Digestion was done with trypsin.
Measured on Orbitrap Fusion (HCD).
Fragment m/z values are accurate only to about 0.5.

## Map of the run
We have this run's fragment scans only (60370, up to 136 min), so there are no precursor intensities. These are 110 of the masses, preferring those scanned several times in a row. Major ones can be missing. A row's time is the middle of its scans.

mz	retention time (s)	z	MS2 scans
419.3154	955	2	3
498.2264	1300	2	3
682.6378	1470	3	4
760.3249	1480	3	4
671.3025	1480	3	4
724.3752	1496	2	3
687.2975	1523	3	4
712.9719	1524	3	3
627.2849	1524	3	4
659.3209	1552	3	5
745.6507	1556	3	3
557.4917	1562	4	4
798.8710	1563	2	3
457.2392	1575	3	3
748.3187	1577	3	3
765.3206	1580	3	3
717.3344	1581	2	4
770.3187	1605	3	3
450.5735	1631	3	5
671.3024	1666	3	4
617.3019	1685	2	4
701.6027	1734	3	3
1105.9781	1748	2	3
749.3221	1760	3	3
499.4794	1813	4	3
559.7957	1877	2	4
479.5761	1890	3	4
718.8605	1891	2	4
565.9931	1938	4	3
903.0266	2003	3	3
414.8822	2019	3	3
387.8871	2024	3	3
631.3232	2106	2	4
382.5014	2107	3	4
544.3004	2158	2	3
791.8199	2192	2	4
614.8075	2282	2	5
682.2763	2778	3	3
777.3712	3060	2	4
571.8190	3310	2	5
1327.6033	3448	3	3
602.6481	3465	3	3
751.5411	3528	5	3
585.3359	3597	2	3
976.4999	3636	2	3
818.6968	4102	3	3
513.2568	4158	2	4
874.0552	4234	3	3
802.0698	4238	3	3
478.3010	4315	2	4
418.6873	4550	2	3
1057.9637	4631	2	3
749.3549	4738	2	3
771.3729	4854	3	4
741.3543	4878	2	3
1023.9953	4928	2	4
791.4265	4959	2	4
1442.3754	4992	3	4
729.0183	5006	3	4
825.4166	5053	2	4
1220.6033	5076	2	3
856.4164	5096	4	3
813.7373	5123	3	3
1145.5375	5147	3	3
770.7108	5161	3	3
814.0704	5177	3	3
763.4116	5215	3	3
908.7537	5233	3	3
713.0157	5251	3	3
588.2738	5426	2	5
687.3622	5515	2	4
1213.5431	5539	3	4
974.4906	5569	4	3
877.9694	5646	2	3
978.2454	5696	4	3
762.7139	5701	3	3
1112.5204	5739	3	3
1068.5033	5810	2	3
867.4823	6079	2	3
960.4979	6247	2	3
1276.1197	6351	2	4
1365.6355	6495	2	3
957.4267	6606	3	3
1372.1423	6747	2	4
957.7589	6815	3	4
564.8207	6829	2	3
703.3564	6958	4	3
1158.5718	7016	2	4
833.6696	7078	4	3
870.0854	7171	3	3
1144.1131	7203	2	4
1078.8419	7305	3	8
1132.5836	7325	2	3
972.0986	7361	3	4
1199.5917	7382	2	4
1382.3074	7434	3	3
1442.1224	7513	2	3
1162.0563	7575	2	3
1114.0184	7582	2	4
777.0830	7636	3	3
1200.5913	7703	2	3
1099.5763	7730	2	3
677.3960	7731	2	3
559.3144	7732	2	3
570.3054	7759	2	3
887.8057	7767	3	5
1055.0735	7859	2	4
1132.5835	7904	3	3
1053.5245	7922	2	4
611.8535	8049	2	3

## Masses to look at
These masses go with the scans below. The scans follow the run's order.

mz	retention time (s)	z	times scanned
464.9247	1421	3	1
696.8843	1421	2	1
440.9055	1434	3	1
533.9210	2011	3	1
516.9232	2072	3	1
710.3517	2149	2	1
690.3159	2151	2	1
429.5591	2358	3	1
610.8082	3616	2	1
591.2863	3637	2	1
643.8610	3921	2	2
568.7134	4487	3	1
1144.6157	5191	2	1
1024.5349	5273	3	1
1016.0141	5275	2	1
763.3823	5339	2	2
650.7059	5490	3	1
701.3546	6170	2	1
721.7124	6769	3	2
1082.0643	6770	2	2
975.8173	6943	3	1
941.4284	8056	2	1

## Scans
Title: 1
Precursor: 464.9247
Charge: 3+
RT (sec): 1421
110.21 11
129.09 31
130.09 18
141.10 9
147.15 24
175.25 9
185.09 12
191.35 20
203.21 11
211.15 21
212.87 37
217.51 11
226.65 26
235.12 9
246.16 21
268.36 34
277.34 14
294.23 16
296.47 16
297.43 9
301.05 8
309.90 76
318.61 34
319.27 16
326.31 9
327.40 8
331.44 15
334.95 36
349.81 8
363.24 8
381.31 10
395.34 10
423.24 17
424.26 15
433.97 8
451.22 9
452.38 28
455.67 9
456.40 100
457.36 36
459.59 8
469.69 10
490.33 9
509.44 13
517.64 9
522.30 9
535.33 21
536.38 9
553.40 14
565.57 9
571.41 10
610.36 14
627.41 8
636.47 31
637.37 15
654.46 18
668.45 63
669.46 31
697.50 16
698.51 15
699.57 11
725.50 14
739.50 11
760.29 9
Identified fragments: 147.15 (y1), 246.16 (y2), 456.40 (y4), 571.41 (y5), 668.45 (y6), 334.95 (y6 2+), 739.50 (y7), 294.23 (b2), 381.31 (b3), 191.35 (b3 2+), 452.38 (b4), 226.65 (b4 2+), 654.46 (b6), 725.50 (b7), 535.33 (b5-H2O), 129.09 (a1 or y1-H2O), 363.24 (b7 2+ or b3-H2O), 553.40 (b5 or y5-H2O), 110.21 (imm H), 457.36 (y4 iso1), 536.38 (b5-H2O iso1), 669.46 (y6 iso1)
Sequence: RHSATTAPDPLVK
Reliability: secure

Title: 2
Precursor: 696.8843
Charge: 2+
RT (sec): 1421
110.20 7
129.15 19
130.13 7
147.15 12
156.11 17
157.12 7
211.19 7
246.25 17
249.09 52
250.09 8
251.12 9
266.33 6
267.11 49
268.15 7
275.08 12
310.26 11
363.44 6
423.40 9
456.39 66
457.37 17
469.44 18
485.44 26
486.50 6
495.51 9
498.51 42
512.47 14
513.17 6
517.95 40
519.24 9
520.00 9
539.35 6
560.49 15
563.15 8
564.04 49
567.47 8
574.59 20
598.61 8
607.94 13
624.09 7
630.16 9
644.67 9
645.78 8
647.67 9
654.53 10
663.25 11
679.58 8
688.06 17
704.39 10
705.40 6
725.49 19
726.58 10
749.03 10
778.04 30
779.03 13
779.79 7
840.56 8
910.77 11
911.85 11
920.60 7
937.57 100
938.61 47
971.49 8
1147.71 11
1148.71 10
The same neutral mass as scan 1, in a different charge state and at about the same time. Shared peaks include that scan's b6, b7, y1, y2 and y4.
Identified fragments: 147.15 (y1), 246.25 (y2), 456.39 (y4), 840.56 (y8), 654.53 (b6), 725.49 (b7), 937.57 (b9), 469.44 (b9 2+), 517.95 (b10 2+), 1147.71 (b11), 574.59 (b11 2+), 624.09 (b12 2+), 920.60 (b9-NH3), 266.33 (a2), 129.15 (a1 or y1-H2O), 688.06 (parent-H2O 2+), 110.20 (imm H), 457.37 (y4 iso1), 726.58 (b7 iso1), 938.61 (b9 iso1), 1148.71 (b11 iso1)
Sequence: RHSATTAPDPLVK
Reliability: secure

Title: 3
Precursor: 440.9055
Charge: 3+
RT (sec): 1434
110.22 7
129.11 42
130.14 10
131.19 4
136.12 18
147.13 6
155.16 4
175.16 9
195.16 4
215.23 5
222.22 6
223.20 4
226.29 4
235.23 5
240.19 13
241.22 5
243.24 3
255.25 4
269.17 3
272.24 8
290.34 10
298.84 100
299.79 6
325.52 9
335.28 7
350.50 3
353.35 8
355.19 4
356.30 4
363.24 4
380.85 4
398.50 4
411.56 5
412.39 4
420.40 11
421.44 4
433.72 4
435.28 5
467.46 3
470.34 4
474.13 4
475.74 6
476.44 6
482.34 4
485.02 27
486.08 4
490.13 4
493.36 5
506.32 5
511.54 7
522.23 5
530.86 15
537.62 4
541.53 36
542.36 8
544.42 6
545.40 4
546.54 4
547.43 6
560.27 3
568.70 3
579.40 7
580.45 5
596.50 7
Identified fragments: 175.16 (y1), 272.24 (y2), 298.84 (y5 2+), 420.40 (y7 2+), 485.02 (y8 2+), 541.53 (y9 2+), 240.19 (b2), 353.35 (b3), 222.22 (b2-H2O), 335.28 (b3-H2O)
Sequence: (pyro)-QKLEQDPARPR
Reliability: secure

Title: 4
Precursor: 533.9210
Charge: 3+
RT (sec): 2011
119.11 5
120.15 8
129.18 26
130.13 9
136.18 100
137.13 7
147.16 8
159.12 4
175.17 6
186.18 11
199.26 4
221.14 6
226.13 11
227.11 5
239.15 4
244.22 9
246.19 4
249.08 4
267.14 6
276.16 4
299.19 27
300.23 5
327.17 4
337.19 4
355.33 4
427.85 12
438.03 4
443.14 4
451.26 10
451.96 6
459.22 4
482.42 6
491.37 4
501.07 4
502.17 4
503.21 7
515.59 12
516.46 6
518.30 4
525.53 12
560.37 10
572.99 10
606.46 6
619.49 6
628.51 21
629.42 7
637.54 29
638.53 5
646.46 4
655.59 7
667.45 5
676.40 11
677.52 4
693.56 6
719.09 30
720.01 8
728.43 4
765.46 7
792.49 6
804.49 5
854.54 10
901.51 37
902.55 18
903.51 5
Identified fragments: 147.16 (y1), 619.49 (y7), 676.40 (y8), 804.49 (y9), 901.51 (y10), 451.26 (y10 2+), 515.59 (y11 2+), 572.99 (y12 2+), 637.54 (y13 2+), 719.09 (y14 2+), 327.17 (b2), 129.18 (y1-H2O), 628.51 (y13-H2O 2+), 299.19 (a2 or y3-H2O), 136.18 (imm Y), 677.52 (y8 iso1), 902.55 (y10 iso1)
Sequence: YYEDKPQGGACAGLK
Reliability: probable

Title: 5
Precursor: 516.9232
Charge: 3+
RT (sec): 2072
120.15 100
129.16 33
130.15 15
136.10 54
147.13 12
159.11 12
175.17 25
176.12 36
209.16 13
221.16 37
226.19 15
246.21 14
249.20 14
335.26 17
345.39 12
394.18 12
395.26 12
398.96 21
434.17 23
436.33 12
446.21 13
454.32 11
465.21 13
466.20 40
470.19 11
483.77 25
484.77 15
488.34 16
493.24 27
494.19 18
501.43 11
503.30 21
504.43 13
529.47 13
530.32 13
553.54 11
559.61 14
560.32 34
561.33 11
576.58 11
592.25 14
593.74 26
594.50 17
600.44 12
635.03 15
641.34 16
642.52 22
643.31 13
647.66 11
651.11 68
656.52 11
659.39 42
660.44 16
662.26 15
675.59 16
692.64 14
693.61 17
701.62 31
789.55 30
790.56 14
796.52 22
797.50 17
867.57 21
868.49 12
Identified fragments: 175.17 (y1), 503.30 (y5), 659.39 (y7), 796.52 (y8), 398.96 (y8 2+), 867.57 (y9), 483.77 (y10 2+), 651.11 (y13 2+), 701.62 (y14 2+), 249.20 (b2), 446.21 (b8 2+), 221.16 (a2), 335.26 (a3), 120.15 (imm F), 136.10 (imm Y), 660.44 (y7 iso1), 868.49 (y9 iso1)
Sequence: FTNGYVAHGVSGPSR
Reliability: secure

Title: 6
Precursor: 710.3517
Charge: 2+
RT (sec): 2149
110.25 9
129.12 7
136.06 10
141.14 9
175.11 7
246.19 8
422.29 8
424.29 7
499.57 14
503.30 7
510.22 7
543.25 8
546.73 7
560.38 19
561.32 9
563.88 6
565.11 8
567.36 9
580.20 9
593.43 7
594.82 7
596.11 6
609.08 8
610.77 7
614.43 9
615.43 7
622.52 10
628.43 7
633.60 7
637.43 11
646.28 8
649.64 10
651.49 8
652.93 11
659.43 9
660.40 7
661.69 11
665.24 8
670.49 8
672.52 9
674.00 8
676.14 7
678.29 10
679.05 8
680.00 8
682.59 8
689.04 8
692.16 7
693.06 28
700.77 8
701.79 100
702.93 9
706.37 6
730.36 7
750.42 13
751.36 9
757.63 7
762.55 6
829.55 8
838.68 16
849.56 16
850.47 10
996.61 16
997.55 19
Identified fragments: 175.11 (y1), 622.52 (y5), 750.42 (y6), 849.56 (y7), 996.61 (y8), 567.36 (y9 2+), 424.29 (b4), 670.49 (b6), 997.55 (b9-NH3), 701.79 (parent-H2O 2+), 110.25 (imm H), 850.47 (y7 iso1)
Sequence: KGTHFVQLCCQR
Reliability: probable

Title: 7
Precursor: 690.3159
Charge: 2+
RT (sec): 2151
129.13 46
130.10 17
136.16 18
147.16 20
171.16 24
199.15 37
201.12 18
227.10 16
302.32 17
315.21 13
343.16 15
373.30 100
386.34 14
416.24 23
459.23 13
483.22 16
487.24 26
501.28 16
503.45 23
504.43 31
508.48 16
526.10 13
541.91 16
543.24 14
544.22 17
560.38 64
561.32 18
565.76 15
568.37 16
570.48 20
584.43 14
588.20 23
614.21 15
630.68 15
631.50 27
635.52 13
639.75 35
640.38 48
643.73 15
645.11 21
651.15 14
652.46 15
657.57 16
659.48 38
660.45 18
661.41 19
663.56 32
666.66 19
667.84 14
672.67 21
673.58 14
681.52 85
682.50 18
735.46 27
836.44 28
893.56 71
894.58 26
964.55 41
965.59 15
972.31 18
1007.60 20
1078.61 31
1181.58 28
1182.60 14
Identified fragments: 147.16 (y1), 373.30 (y3), 501.28 (y4), 735.46 (y6), 836.44 (y7), 893.56 (y8), 964.55 (y9), 1078.61 (y10), 1181.58 (y11), 639.75 (y12 2+), 199.15 (b2), 302.32 (b3), 416.24 (b4), 487.24 (b5), 544.22 (b6), 1007.60 (b10), 129.13 (y1-H2O), 171.16 (a2), 459.23 (a5), 681.52 (parent-H2O 2+), 894.58 (y8 iso1), 965.59 (y9 iso1), 1182.60 (y11 iso1)
Sequence: TPCNAGTFSQPEK
Reliability: probable

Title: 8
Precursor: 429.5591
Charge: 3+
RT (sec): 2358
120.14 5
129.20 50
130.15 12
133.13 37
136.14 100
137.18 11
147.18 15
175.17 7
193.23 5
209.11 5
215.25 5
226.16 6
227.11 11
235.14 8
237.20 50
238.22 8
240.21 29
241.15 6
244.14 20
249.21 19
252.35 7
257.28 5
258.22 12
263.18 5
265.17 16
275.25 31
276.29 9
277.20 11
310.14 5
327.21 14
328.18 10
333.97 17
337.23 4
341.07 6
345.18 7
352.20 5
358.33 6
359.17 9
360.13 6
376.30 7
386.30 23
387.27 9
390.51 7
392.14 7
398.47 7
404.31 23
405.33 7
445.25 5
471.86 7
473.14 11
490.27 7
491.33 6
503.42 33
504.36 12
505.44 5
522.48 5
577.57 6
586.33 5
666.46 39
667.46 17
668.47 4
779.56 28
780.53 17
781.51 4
Identified fragments: 147.18 (y1), 275.25 (y2), 404.31 (y3), 503.42 (y4), 666.46 (y5), 333.97 (y5 2+), 779.56 (y6), 390.51 (y6 2+), 471.86 (y7 2+), 522.48 (y8 2+), 586.33 (y9 2+), 244.14 (b2), 345.18 (b3), 129.20 (y1-H2O), 257.28 (y2-H2O), 258.22 (y2-NH3), 386.30 (y3-H2O), 226.16 (b2-H2O), 227.11 (b2-NH3), 327.21 (b3-H2O), 490.27 (b4-H2O), 136.14 (imm Y), 405.33 (y3 iso1), 504.36 (y4 iso1), 667.46 (y5 iso1), 780.53 (y6 iso1)
Sequence: DQTYLYVEKK
Reliability: secure

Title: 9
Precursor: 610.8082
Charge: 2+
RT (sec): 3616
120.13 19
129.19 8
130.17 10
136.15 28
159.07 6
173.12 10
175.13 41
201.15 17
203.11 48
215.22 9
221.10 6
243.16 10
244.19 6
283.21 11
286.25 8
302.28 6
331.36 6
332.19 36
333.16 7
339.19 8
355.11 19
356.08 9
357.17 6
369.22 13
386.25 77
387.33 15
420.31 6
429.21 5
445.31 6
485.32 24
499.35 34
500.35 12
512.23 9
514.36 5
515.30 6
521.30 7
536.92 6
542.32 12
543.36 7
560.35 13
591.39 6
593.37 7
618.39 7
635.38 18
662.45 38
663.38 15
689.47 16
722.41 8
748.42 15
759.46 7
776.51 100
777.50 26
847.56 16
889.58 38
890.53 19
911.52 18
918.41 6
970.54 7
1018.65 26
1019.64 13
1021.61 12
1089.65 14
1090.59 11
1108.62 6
Identified fragments: 386.25 (y3), 499.35 (y4), 662.45 (y5), 776.51 (y6), 889.58 (y7), 1018.65 (y8), 1089.65 (y9), 203.11 (b2), 332.19 (b3), 445.31 (b4), 722.41 (b6), 369.22 (y3-NH3), 759.46 (y6-NH3), 542.32 (b5-NH3), 175.13 (a2 or y1), 136.15 (imm Y), 387.33 (y3 iso1), 500.35 (y4 iso1), 663.38 (y5 iso1), 777.50 (y6 iso1), 890.53 (y7 iso1), 1019.64 (y8 iso1), 1090.59 (y9 iso1)
Sequence: MAELNYIPNR
Reliability: secure

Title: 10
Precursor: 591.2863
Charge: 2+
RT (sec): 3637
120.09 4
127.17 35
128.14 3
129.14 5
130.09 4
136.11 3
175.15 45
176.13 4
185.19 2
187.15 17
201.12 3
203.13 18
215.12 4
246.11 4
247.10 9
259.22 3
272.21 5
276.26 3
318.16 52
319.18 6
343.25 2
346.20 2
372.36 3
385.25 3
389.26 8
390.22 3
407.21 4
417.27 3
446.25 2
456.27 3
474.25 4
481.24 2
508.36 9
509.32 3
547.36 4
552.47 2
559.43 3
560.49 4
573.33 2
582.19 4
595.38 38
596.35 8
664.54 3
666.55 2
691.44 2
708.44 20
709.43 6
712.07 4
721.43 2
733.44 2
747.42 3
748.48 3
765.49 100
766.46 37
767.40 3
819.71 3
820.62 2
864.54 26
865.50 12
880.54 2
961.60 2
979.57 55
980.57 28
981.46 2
Identified fragments: 276.26 (y2), 407.21 (y3), 508.36 (y4), 595.38 (y5), 708.44 (y6), 765.49 (y7), 864.54 (y8), 979.57 (y9), 203.13 (b2), 318.16 (b3), 417.27 (b4), 474.25 (b5), 259.22 (y2-NH3), 691.44 (y6-NH3), 748.48 (y7-NH3), 961.60 (y9-H2O), 185.19 (b2-H2O), 456.27 (b5-H2O), 446.25 (a5), 175.15 (y1 or a2), 389.26 (a4 or y3-H2O), 509.32 (y4 iso1), 596.35 (y5 iso1), 709.43 (y6 iso1), 766.46 (y7 iso1), 865.50 (y8 iso1), 980.57 (y9 iso1)
Sequence: AMDVGLSTMTR
Reliability: secure

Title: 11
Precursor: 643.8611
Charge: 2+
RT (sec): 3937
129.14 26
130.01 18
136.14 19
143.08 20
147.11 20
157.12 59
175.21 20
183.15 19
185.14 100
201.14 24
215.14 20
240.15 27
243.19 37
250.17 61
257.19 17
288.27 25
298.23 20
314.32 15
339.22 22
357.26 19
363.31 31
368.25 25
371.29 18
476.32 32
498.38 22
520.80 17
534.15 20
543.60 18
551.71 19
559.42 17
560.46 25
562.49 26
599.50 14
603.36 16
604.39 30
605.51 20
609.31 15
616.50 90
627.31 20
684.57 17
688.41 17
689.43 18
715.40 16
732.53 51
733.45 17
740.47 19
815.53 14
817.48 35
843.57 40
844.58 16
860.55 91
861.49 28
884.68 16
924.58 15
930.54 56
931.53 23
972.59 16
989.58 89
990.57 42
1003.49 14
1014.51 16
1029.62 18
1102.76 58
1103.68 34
Identified fragments: 147.11 (y1), 250.17 (y2), 363.31 (y3), 476.32 (y4), 604.39 (y5), 732.53 (y6), 860.55 (y7), 989.58 (y8), 1102.76 (y9), 185.14 (b2), 298.23 (b3), 924.58 (b8), 129.14 (y1-H2O), 972.59 (y8-NH3), 157.12 (a2), 733.45 (y6 iso1), 861.49 (y7 iso1), 990.57 (y8 iso1), 1103.68 (y9 iso1)
Sequence: LALEQQQLICK
Reliability: probable

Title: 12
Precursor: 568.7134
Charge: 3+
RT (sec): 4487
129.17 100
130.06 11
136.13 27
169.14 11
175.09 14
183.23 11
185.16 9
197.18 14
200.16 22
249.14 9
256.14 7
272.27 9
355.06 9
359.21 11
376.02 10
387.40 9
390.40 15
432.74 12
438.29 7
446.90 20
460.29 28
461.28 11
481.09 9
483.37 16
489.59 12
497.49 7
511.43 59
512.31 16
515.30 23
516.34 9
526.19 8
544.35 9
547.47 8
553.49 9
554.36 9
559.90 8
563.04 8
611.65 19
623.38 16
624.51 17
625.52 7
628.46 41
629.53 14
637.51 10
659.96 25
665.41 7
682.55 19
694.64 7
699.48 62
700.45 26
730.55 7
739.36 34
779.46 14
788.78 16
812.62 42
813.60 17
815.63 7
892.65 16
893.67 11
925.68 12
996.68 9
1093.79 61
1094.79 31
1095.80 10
Identified fragments: 175.09 (y1), 387.40 (y3), 515.30 (y4), 628.46 (y5), 699.48 (y6), 812.62 (y7), 925.68 (y8), 996.68 (y9), 1093.79 (y10), 547.47 (y10 2+), 611.65 (y11 2+), 739.36 (y14 2+), 788.78 (y15 2+), 526.19 (y15 3+), 483.37 (b5), 355.06 (b7 2+), 390.40 (b8 2+), 892.65 (b9), 446.90 (b9 2+), 256.14 (y2-H2O), 497.49 (y4-H2O), 200.16 (a2), 682.55 (y13 2+ or y6-NH3), 563.04 (parent-H2O 3+), 516.34 (y4 iso1), 629.53 (y5 iso1), 700.45 (y6 iso1), 813.60 (y7 iso1), 893.67 (b9 iso1), 1094.79 (y10 iso1)
Sequence: KVLAAKPAIIALQIVR
Reliability: secure

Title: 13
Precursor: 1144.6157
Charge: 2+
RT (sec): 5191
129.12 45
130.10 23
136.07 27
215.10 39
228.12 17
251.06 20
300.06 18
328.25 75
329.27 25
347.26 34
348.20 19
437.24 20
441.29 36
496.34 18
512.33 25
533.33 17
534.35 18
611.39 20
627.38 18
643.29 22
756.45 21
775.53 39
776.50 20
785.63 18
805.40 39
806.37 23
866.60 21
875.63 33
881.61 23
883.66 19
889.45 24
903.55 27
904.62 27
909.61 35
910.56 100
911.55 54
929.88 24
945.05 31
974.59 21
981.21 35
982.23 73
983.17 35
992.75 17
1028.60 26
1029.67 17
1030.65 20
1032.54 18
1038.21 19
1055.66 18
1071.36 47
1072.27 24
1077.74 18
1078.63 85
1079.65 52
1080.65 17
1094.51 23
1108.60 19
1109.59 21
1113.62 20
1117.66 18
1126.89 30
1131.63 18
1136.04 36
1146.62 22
Identified fragments: 347.26 (y3), 775.53 (y7), 903.55 (y8), 1032.54 (y9), 1131.63 (y10), 981.21 (y18 2+), 215.10 (b2), 328.25 (b3), 441.29 (b4), 512.33 (b5), 627.38 (b6), 1028.60 (b10), 1071.36 (b20 2+), 1136.04 (parent-H2O 2+), 776.50 (y7 iso1), 1029.67 (b10 iso1)
Sequence: DVIIADCGKIEVEKPFAIAKE
Reliability: probable

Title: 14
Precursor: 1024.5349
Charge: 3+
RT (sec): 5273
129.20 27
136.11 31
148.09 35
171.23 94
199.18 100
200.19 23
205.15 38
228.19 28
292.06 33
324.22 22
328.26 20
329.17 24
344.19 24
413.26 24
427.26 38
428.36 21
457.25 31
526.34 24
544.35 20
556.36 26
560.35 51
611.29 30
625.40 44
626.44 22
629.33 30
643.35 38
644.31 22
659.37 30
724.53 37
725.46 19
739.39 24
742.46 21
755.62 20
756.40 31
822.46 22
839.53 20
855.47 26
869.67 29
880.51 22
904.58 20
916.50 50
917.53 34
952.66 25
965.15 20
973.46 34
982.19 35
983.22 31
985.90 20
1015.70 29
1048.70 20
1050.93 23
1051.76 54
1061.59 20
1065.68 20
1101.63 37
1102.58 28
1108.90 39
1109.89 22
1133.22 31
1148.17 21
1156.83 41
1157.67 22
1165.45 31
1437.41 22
Identified fragments: 148.09 (y1), 205.15 (y2), 292.06 (y3), 916.50 (y9), 1101.63 (y11), 1050.93 (y20 2+), 1108.90 (y21 2+), 739.39 (y21 3+), 1165.45 (y22 2+), 199.18 (b2), 427.26 (b4), 556.36 (b5), 643.35 (b6), 742.46 (b7), 855.47 (b8), 171.23 (a2), 136.11 (imm Y), 917.53 (y9 iso1), 1102.58 (y11 iso1)
Sequence: VVIDESVIDGQSKPLLIYGKPEAQQASGE as its M+1 isotope
Reliability: uncertain
Other candidates: VVIDESVIDGQ(deam)SKPLLIYGKPEAQQASGE (outside chance)

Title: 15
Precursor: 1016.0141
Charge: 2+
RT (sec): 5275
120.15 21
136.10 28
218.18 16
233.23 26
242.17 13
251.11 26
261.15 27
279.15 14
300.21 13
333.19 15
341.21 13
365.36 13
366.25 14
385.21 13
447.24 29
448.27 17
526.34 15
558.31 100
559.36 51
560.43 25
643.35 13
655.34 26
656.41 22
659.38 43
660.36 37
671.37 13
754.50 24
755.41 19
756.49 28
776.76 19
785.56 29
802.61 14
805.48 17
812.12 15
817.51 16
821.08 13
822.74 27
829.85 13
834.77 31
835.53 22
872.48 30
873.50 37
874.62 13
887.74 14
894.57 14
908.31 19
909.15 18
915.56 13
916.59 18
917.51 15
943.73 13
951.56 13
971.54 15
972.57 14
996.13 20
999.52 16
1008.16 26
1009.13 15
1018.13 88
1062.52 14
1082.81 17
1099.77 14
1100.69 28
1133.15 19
Identified fragments: -
Sequence: no reliable match

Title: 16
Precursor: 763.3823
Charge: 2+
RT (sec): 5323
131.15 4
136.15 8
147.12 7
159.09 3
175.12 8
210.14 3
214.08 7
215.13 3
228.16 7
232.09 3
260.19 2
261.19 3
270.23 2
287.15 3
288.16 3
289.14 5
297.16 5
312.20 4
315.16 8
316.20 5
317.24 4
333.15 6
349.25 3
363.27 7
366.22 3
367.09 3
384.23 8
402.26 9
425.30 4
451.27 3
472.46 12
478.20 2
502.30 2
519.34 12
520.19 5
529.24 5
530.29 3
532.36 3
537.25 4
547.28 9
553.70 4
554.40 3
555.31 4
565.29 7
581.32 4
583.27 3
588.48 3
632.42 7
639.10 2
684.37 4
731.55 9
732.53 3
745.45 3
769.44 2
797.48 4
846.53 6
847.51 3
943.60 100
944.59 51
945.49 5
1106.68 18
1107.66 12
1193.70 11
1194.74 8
Identified fragments: 260.19 (y2), 363.27 (y3), 519.34 (y4), 632.42 (y5), 731.55 (y6), 846.53 (y7), 943.60 (y8), 472.46 (y8 2+), 1106.68 (y9), 1193.70 (y10), 175.12 (b2), 232.09 (b3), 333.15 (b4), 583.27 (b6), 502.30 (y4-NH3), 214.08 (b3-H2O), 315.16 (b4-H2O), 402.26 (b5-H2O), 565.29 (b6-H2O), 555.31 (a6), 136.15 (imm Y), 520.19 (y4 iso1), 732.53 (y6 iso1), 847.51 (y7 iso1), 944.59 (y8 iso1), 1107.66 (y9 iso1), 1194.74 (y10 iso1)
Sequence: SSGTSYPDVLK[+27.9949]CLK
Reliability: uncertain

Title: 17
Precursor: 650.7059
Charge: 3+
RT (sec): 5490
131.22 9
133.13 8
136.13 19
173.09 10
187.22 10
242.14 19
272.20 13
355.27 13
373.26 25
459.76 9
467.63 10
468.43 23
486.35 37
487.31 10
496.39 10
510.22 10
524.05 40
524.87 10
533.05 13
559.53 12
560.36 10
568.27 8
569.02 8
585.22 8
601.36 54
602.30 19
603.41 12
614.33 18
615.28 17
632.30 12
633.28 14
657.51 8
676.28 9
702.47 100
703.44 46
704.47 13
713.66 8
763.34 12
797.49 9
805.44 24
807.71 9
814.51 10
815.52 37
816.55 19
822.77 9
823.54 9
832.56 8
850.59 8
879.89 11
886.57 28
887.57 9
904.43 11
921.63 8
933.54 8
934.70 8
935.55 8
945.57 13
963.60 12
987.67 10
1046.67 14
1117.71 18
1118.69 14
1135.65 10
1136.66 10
Identified fragments: 272.20 (y2), 373.26 (y3), 187.22 (y3 2+), 486.35 (y4), 601.36 (y5), 702.47 (y6), 815.52 (y7), 886.57 (y8), 987.67 (y9), 242.14 (b2), 355.27 (b3), 468.43 (b4), 763.34 (b7), 850.59 (b8), 963.60 (b9), 533.05 (b10 2+), 1135.65 (b11), 568.27 (b11 2+), 797.49 (y7-H2O), 585.22 (y11-H2O 2+), 832.56 (b8-H2O), 945.57 (b9-H2O), 1046.67 (b10-H2O), 524.05 (b10-H2O 2+), 1117.71 (b11-H2O), 559.53 (b11-H2O 2+), 487.31 (y4 iso1), 602.30 (y5 iso1), 703.44 (y6 iso1), 816.55 (y7 iso1), 887.57 (y8 iso1), 1118.69 (b11-H2O iso1)
Sequence: LQLIHASSLTALTDITPR
Reliability: secure

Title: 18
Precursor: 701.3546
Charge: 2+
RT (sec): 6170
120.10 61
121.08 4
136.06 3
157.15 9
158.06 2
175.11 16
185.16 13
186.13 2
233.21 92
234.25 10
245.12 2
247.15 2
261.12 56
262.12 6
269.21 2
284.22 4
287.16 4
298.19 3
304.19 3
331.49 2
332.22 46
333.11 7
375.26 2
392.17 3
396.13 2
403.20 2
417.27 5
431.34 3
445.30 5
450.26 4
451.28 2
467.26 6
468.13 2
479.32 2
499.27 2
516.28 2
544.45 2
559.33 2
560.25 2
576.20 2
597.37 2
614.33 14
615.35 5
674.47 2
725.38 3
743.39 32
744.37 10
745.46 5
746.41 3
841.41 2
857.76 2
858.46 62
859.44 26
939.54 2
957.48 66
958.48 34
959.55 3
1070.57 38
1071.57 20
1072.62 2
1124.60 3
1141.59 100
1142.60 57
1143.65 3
Identified fragments: 175.11 (y1), 467.26 (y3), 614.33 (y4), 743.39 (y5), 858.46 (y6), 957.48 (y7), 479.32 (y7 2+), 1070.57 (y8), 1141.59 (y9), 261.12 (b2), 332.22 (b3), 445.30 (b4), 544.45 (b5), 157.15 (y1-H2O), 287.16 (y2-NH3), 450.26 (y3-NH3), 725.38 (y5-H2O), 841.41 (y6-NH3), 1124.60 (y9-NH3), 233.21 (a2), 417.27 (a4), 136.06 (imm Y), 468.13 (y3 iso1), 615.35 (y4 iso1), 744.37 (y5 iso1), 859.44 (y6 iso1), 958.48 (y7 iso1), 1071.57 (y8 iso1), 1142.60 (y9 iso1)
Sequence: FIALVDEFYER
Reliability: secure

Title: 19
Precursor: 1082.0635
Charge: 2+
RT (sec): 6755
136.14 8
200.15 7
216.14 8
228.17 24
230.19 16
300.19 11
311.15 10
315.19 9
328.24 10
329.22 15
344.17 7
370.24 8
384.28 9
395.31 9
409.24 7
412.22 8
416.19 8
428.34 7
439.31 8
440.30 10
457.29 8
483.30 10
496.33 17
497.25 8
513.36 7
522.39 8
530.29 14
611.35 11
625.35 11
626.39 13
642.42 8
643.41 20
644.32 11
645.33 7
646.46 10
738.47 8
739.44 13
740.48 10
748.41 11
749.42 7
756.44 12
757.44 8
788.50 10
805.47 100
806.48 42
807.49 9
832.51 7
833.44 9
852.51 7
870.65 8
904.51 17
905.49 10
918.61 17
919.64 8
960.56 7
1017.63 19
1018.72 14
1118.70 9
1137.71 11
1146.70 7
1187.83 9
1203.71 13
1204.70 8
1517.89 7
Identified fragments: 409.24 (y3), 522.39 (y4), 805.47 (y7), 918.61 (y8), 1017.63 (y9), 1203.71 (y11), 1517.89 (y13), 370.24 (b4), 483.30 (b5), 646.46 (b6), 832.51 (b7), 960.56 (b8), 788.50 (y7-NH3), 136.14 (imm Y), 806.48 (y7 iso1), 919.64 (y8 iso1), 1018.72 (y9 iso1), 1204.70 (y11 iso1)
Sequence: VAAQLYWQGEVIPGEISFR
Reliability: secure

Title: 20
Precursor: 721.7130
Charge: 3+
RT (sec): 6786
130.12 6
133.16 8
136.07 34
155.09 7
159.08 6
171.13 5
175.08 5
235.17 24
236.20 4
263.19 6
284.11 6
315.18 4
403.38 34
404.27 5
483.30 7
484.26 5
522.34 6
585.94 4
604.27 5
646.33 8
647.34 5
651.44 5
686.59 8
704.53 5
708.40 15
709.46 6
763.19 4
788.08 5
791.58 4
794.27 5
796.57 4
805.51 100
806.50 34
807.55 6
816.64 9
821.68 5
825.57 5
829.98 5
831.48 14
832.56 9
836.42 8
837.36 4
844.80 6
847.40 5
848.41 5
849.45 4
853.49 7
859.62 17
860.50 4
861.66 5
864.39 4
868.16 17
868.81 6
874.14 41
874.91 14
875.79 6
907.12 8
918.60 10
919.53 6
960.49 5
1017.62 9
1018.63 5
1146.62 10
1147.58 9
The same neutral mass as scan 19, in a different charge state. Recurring here: that scan's b5, b6, b8, y4, y7 and y8.
Identified fragments: 175.08 (y1), 522.34 (y4), 651.44 (y5), 708.40 (y6), 805.51 (y7), 403.38 (y7 2+), 918.60 (y8), 171.13 (b2), 483.30 (b5), 646.33 (b6), 960.49 (b8), 1017.62 (y9 or b9), 1146.62 (y10 or b10), 136.07 (imm Y), 159.08 (imm W), 709.46 (y6 iso1), 806.50 (y7 iso1), 919.53 (y8 iso1)
Sequence: VAAQLYWQGEVIPGEISFR
Reliability: secure

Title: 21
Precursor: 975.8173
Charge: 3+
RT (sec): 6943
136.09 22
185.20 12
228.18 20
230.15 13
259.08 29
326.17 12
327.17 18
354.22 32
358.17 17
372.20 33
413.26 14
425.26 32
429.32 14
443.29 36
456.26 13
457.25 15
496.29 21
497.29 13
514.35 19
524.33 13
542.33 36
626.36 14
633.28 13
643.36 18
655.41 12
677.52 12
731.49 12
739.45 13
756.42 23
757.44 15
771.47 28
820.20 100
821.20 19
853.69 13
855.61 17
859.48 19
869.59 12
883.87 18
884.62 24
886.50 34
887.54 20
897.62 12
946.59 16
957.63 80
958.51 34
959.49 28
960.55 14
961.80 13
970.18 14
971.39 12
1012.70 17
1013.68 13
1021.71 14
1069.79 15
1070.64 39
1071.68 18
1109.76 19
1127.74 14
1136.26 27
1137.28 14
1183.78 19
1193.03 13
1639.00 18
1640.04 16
Identified fragments: 496.29 (y4), 886.50 (y8), 1070.64 (y10), 1183.78 (y11), 1639.00 (y16), 820.20 (y16 2+), 855.61 (y17 2+), 1021.71 (y20 2+), 1136.26 (y22 2+), 1193.03 (y23 2+), 259.08 (b2), 372.20 (b3), 443.29 (b4), 542.33 (b5), 655.41 (b6), 354.22 (b3-H2O), 425.26 (b4-H2O), 524.33 (b5-H2O), 514.35 (a5), 771.47 (y7 or y15 2+), 883.87 (y18 2+ or y26-H2O 3+), 957.63 (y9 or y19 2+), 1012.70 (b9 or y20-H2O 2+), 970.18 (parent-H2O 3+), 887.54 (y8 iso1), 1071.68 (y10 iso1), 1640.04 (y16 iso1)
Sequence: EELAVINDQFGAPTGAELLADCTAHAIR
Reliability: probable

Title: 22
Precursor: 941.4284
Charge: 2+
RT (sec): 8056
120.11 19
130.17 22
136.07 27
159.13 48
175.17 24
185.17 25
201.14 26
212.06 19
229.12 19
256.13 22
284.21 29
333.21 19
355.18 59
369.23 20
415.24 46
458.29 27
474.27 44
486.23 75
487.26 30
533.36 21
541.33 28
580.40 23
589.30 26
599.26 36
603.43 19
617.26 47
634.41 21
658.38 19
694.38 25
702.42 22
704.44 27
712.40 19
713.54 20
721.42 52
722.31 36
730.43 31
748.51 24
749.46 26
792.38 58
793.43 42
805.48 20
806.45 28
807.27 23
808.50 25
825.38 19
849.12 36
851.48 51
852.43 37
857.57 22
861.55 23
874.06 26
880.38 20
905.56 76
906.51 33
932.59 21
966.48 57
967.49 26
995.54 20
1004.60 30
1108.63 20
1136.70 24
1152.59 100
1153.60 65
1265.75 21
Identified fragments: 175.17 (y1), 474.27 (y4), 603.43 (y5), 704.44 (y6), 851.48 (y7), 966.48 (y8), 1152.59 (y9), 1265.75 (y10), 229.12 (b2), 415.24 (b3), 486.23 (b4), 617.26 (b5), 730.43 (b6), 599.26 (b5-H2O), 712.40 (b6-H2O), 201.14 (a2), 458.29 (a4), 589.30 (a5), 702.42 (a6), 932.59 (parent-H2O 2+), 120.11 (imm F), 159.13 (imm W), 487.26 (b4 iso1), 967.49 (y8 iso1), 1153.60 (y9 iso1)
Sequence: MPWAMIWDFTEPVCR
Reliability: probable

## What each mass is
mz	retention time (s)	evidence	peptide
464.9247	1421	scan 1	RHSATTAPDPLVK
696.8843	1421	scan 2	RHSATTAPDPLVK
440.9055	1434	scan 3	(pyro)-QKLEQDPARPR
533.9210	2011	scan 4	YYEDKPQGGACAGLK
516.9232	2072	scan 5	FTNGYVAHGVSGPSR
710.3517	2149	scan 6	KGTHFVQLCCQR
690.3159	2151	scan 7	TPCNAGTFSQPEK
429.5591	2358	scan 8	DQTYLYVEKK
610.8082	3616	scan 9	MAELNYIPNR
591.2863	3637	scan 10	AMDVGLSTMTR
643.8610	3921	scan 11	LALEQQQLICK
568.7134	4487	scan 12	KVLAAKPAIIALQIVR
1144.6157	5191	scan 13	DVIIADCGKIEVEKPFAIAKE
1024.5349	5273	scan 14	VVIDESVIDGQSKPLLIYGKPEAQQASGE as its M+1 isotope (only a guess)
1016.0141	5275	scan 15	no label
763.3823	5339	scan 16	SSGTSYPDVLK[+27.9949]CLK (only a guess)
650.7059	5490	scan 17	LQLIHASSLTALTDITPR
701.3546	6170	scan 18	FIALVDEFYER
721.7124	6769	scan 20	VAAQLYWQGEVIPGEISFR
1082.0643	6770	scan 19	VAAQLYWQGEVIPGEISFR
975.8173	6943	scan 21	EELAVINDQFGAPTGAELLADCTAHAIR
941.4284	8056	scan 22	MPWAMIWDFTEPVCR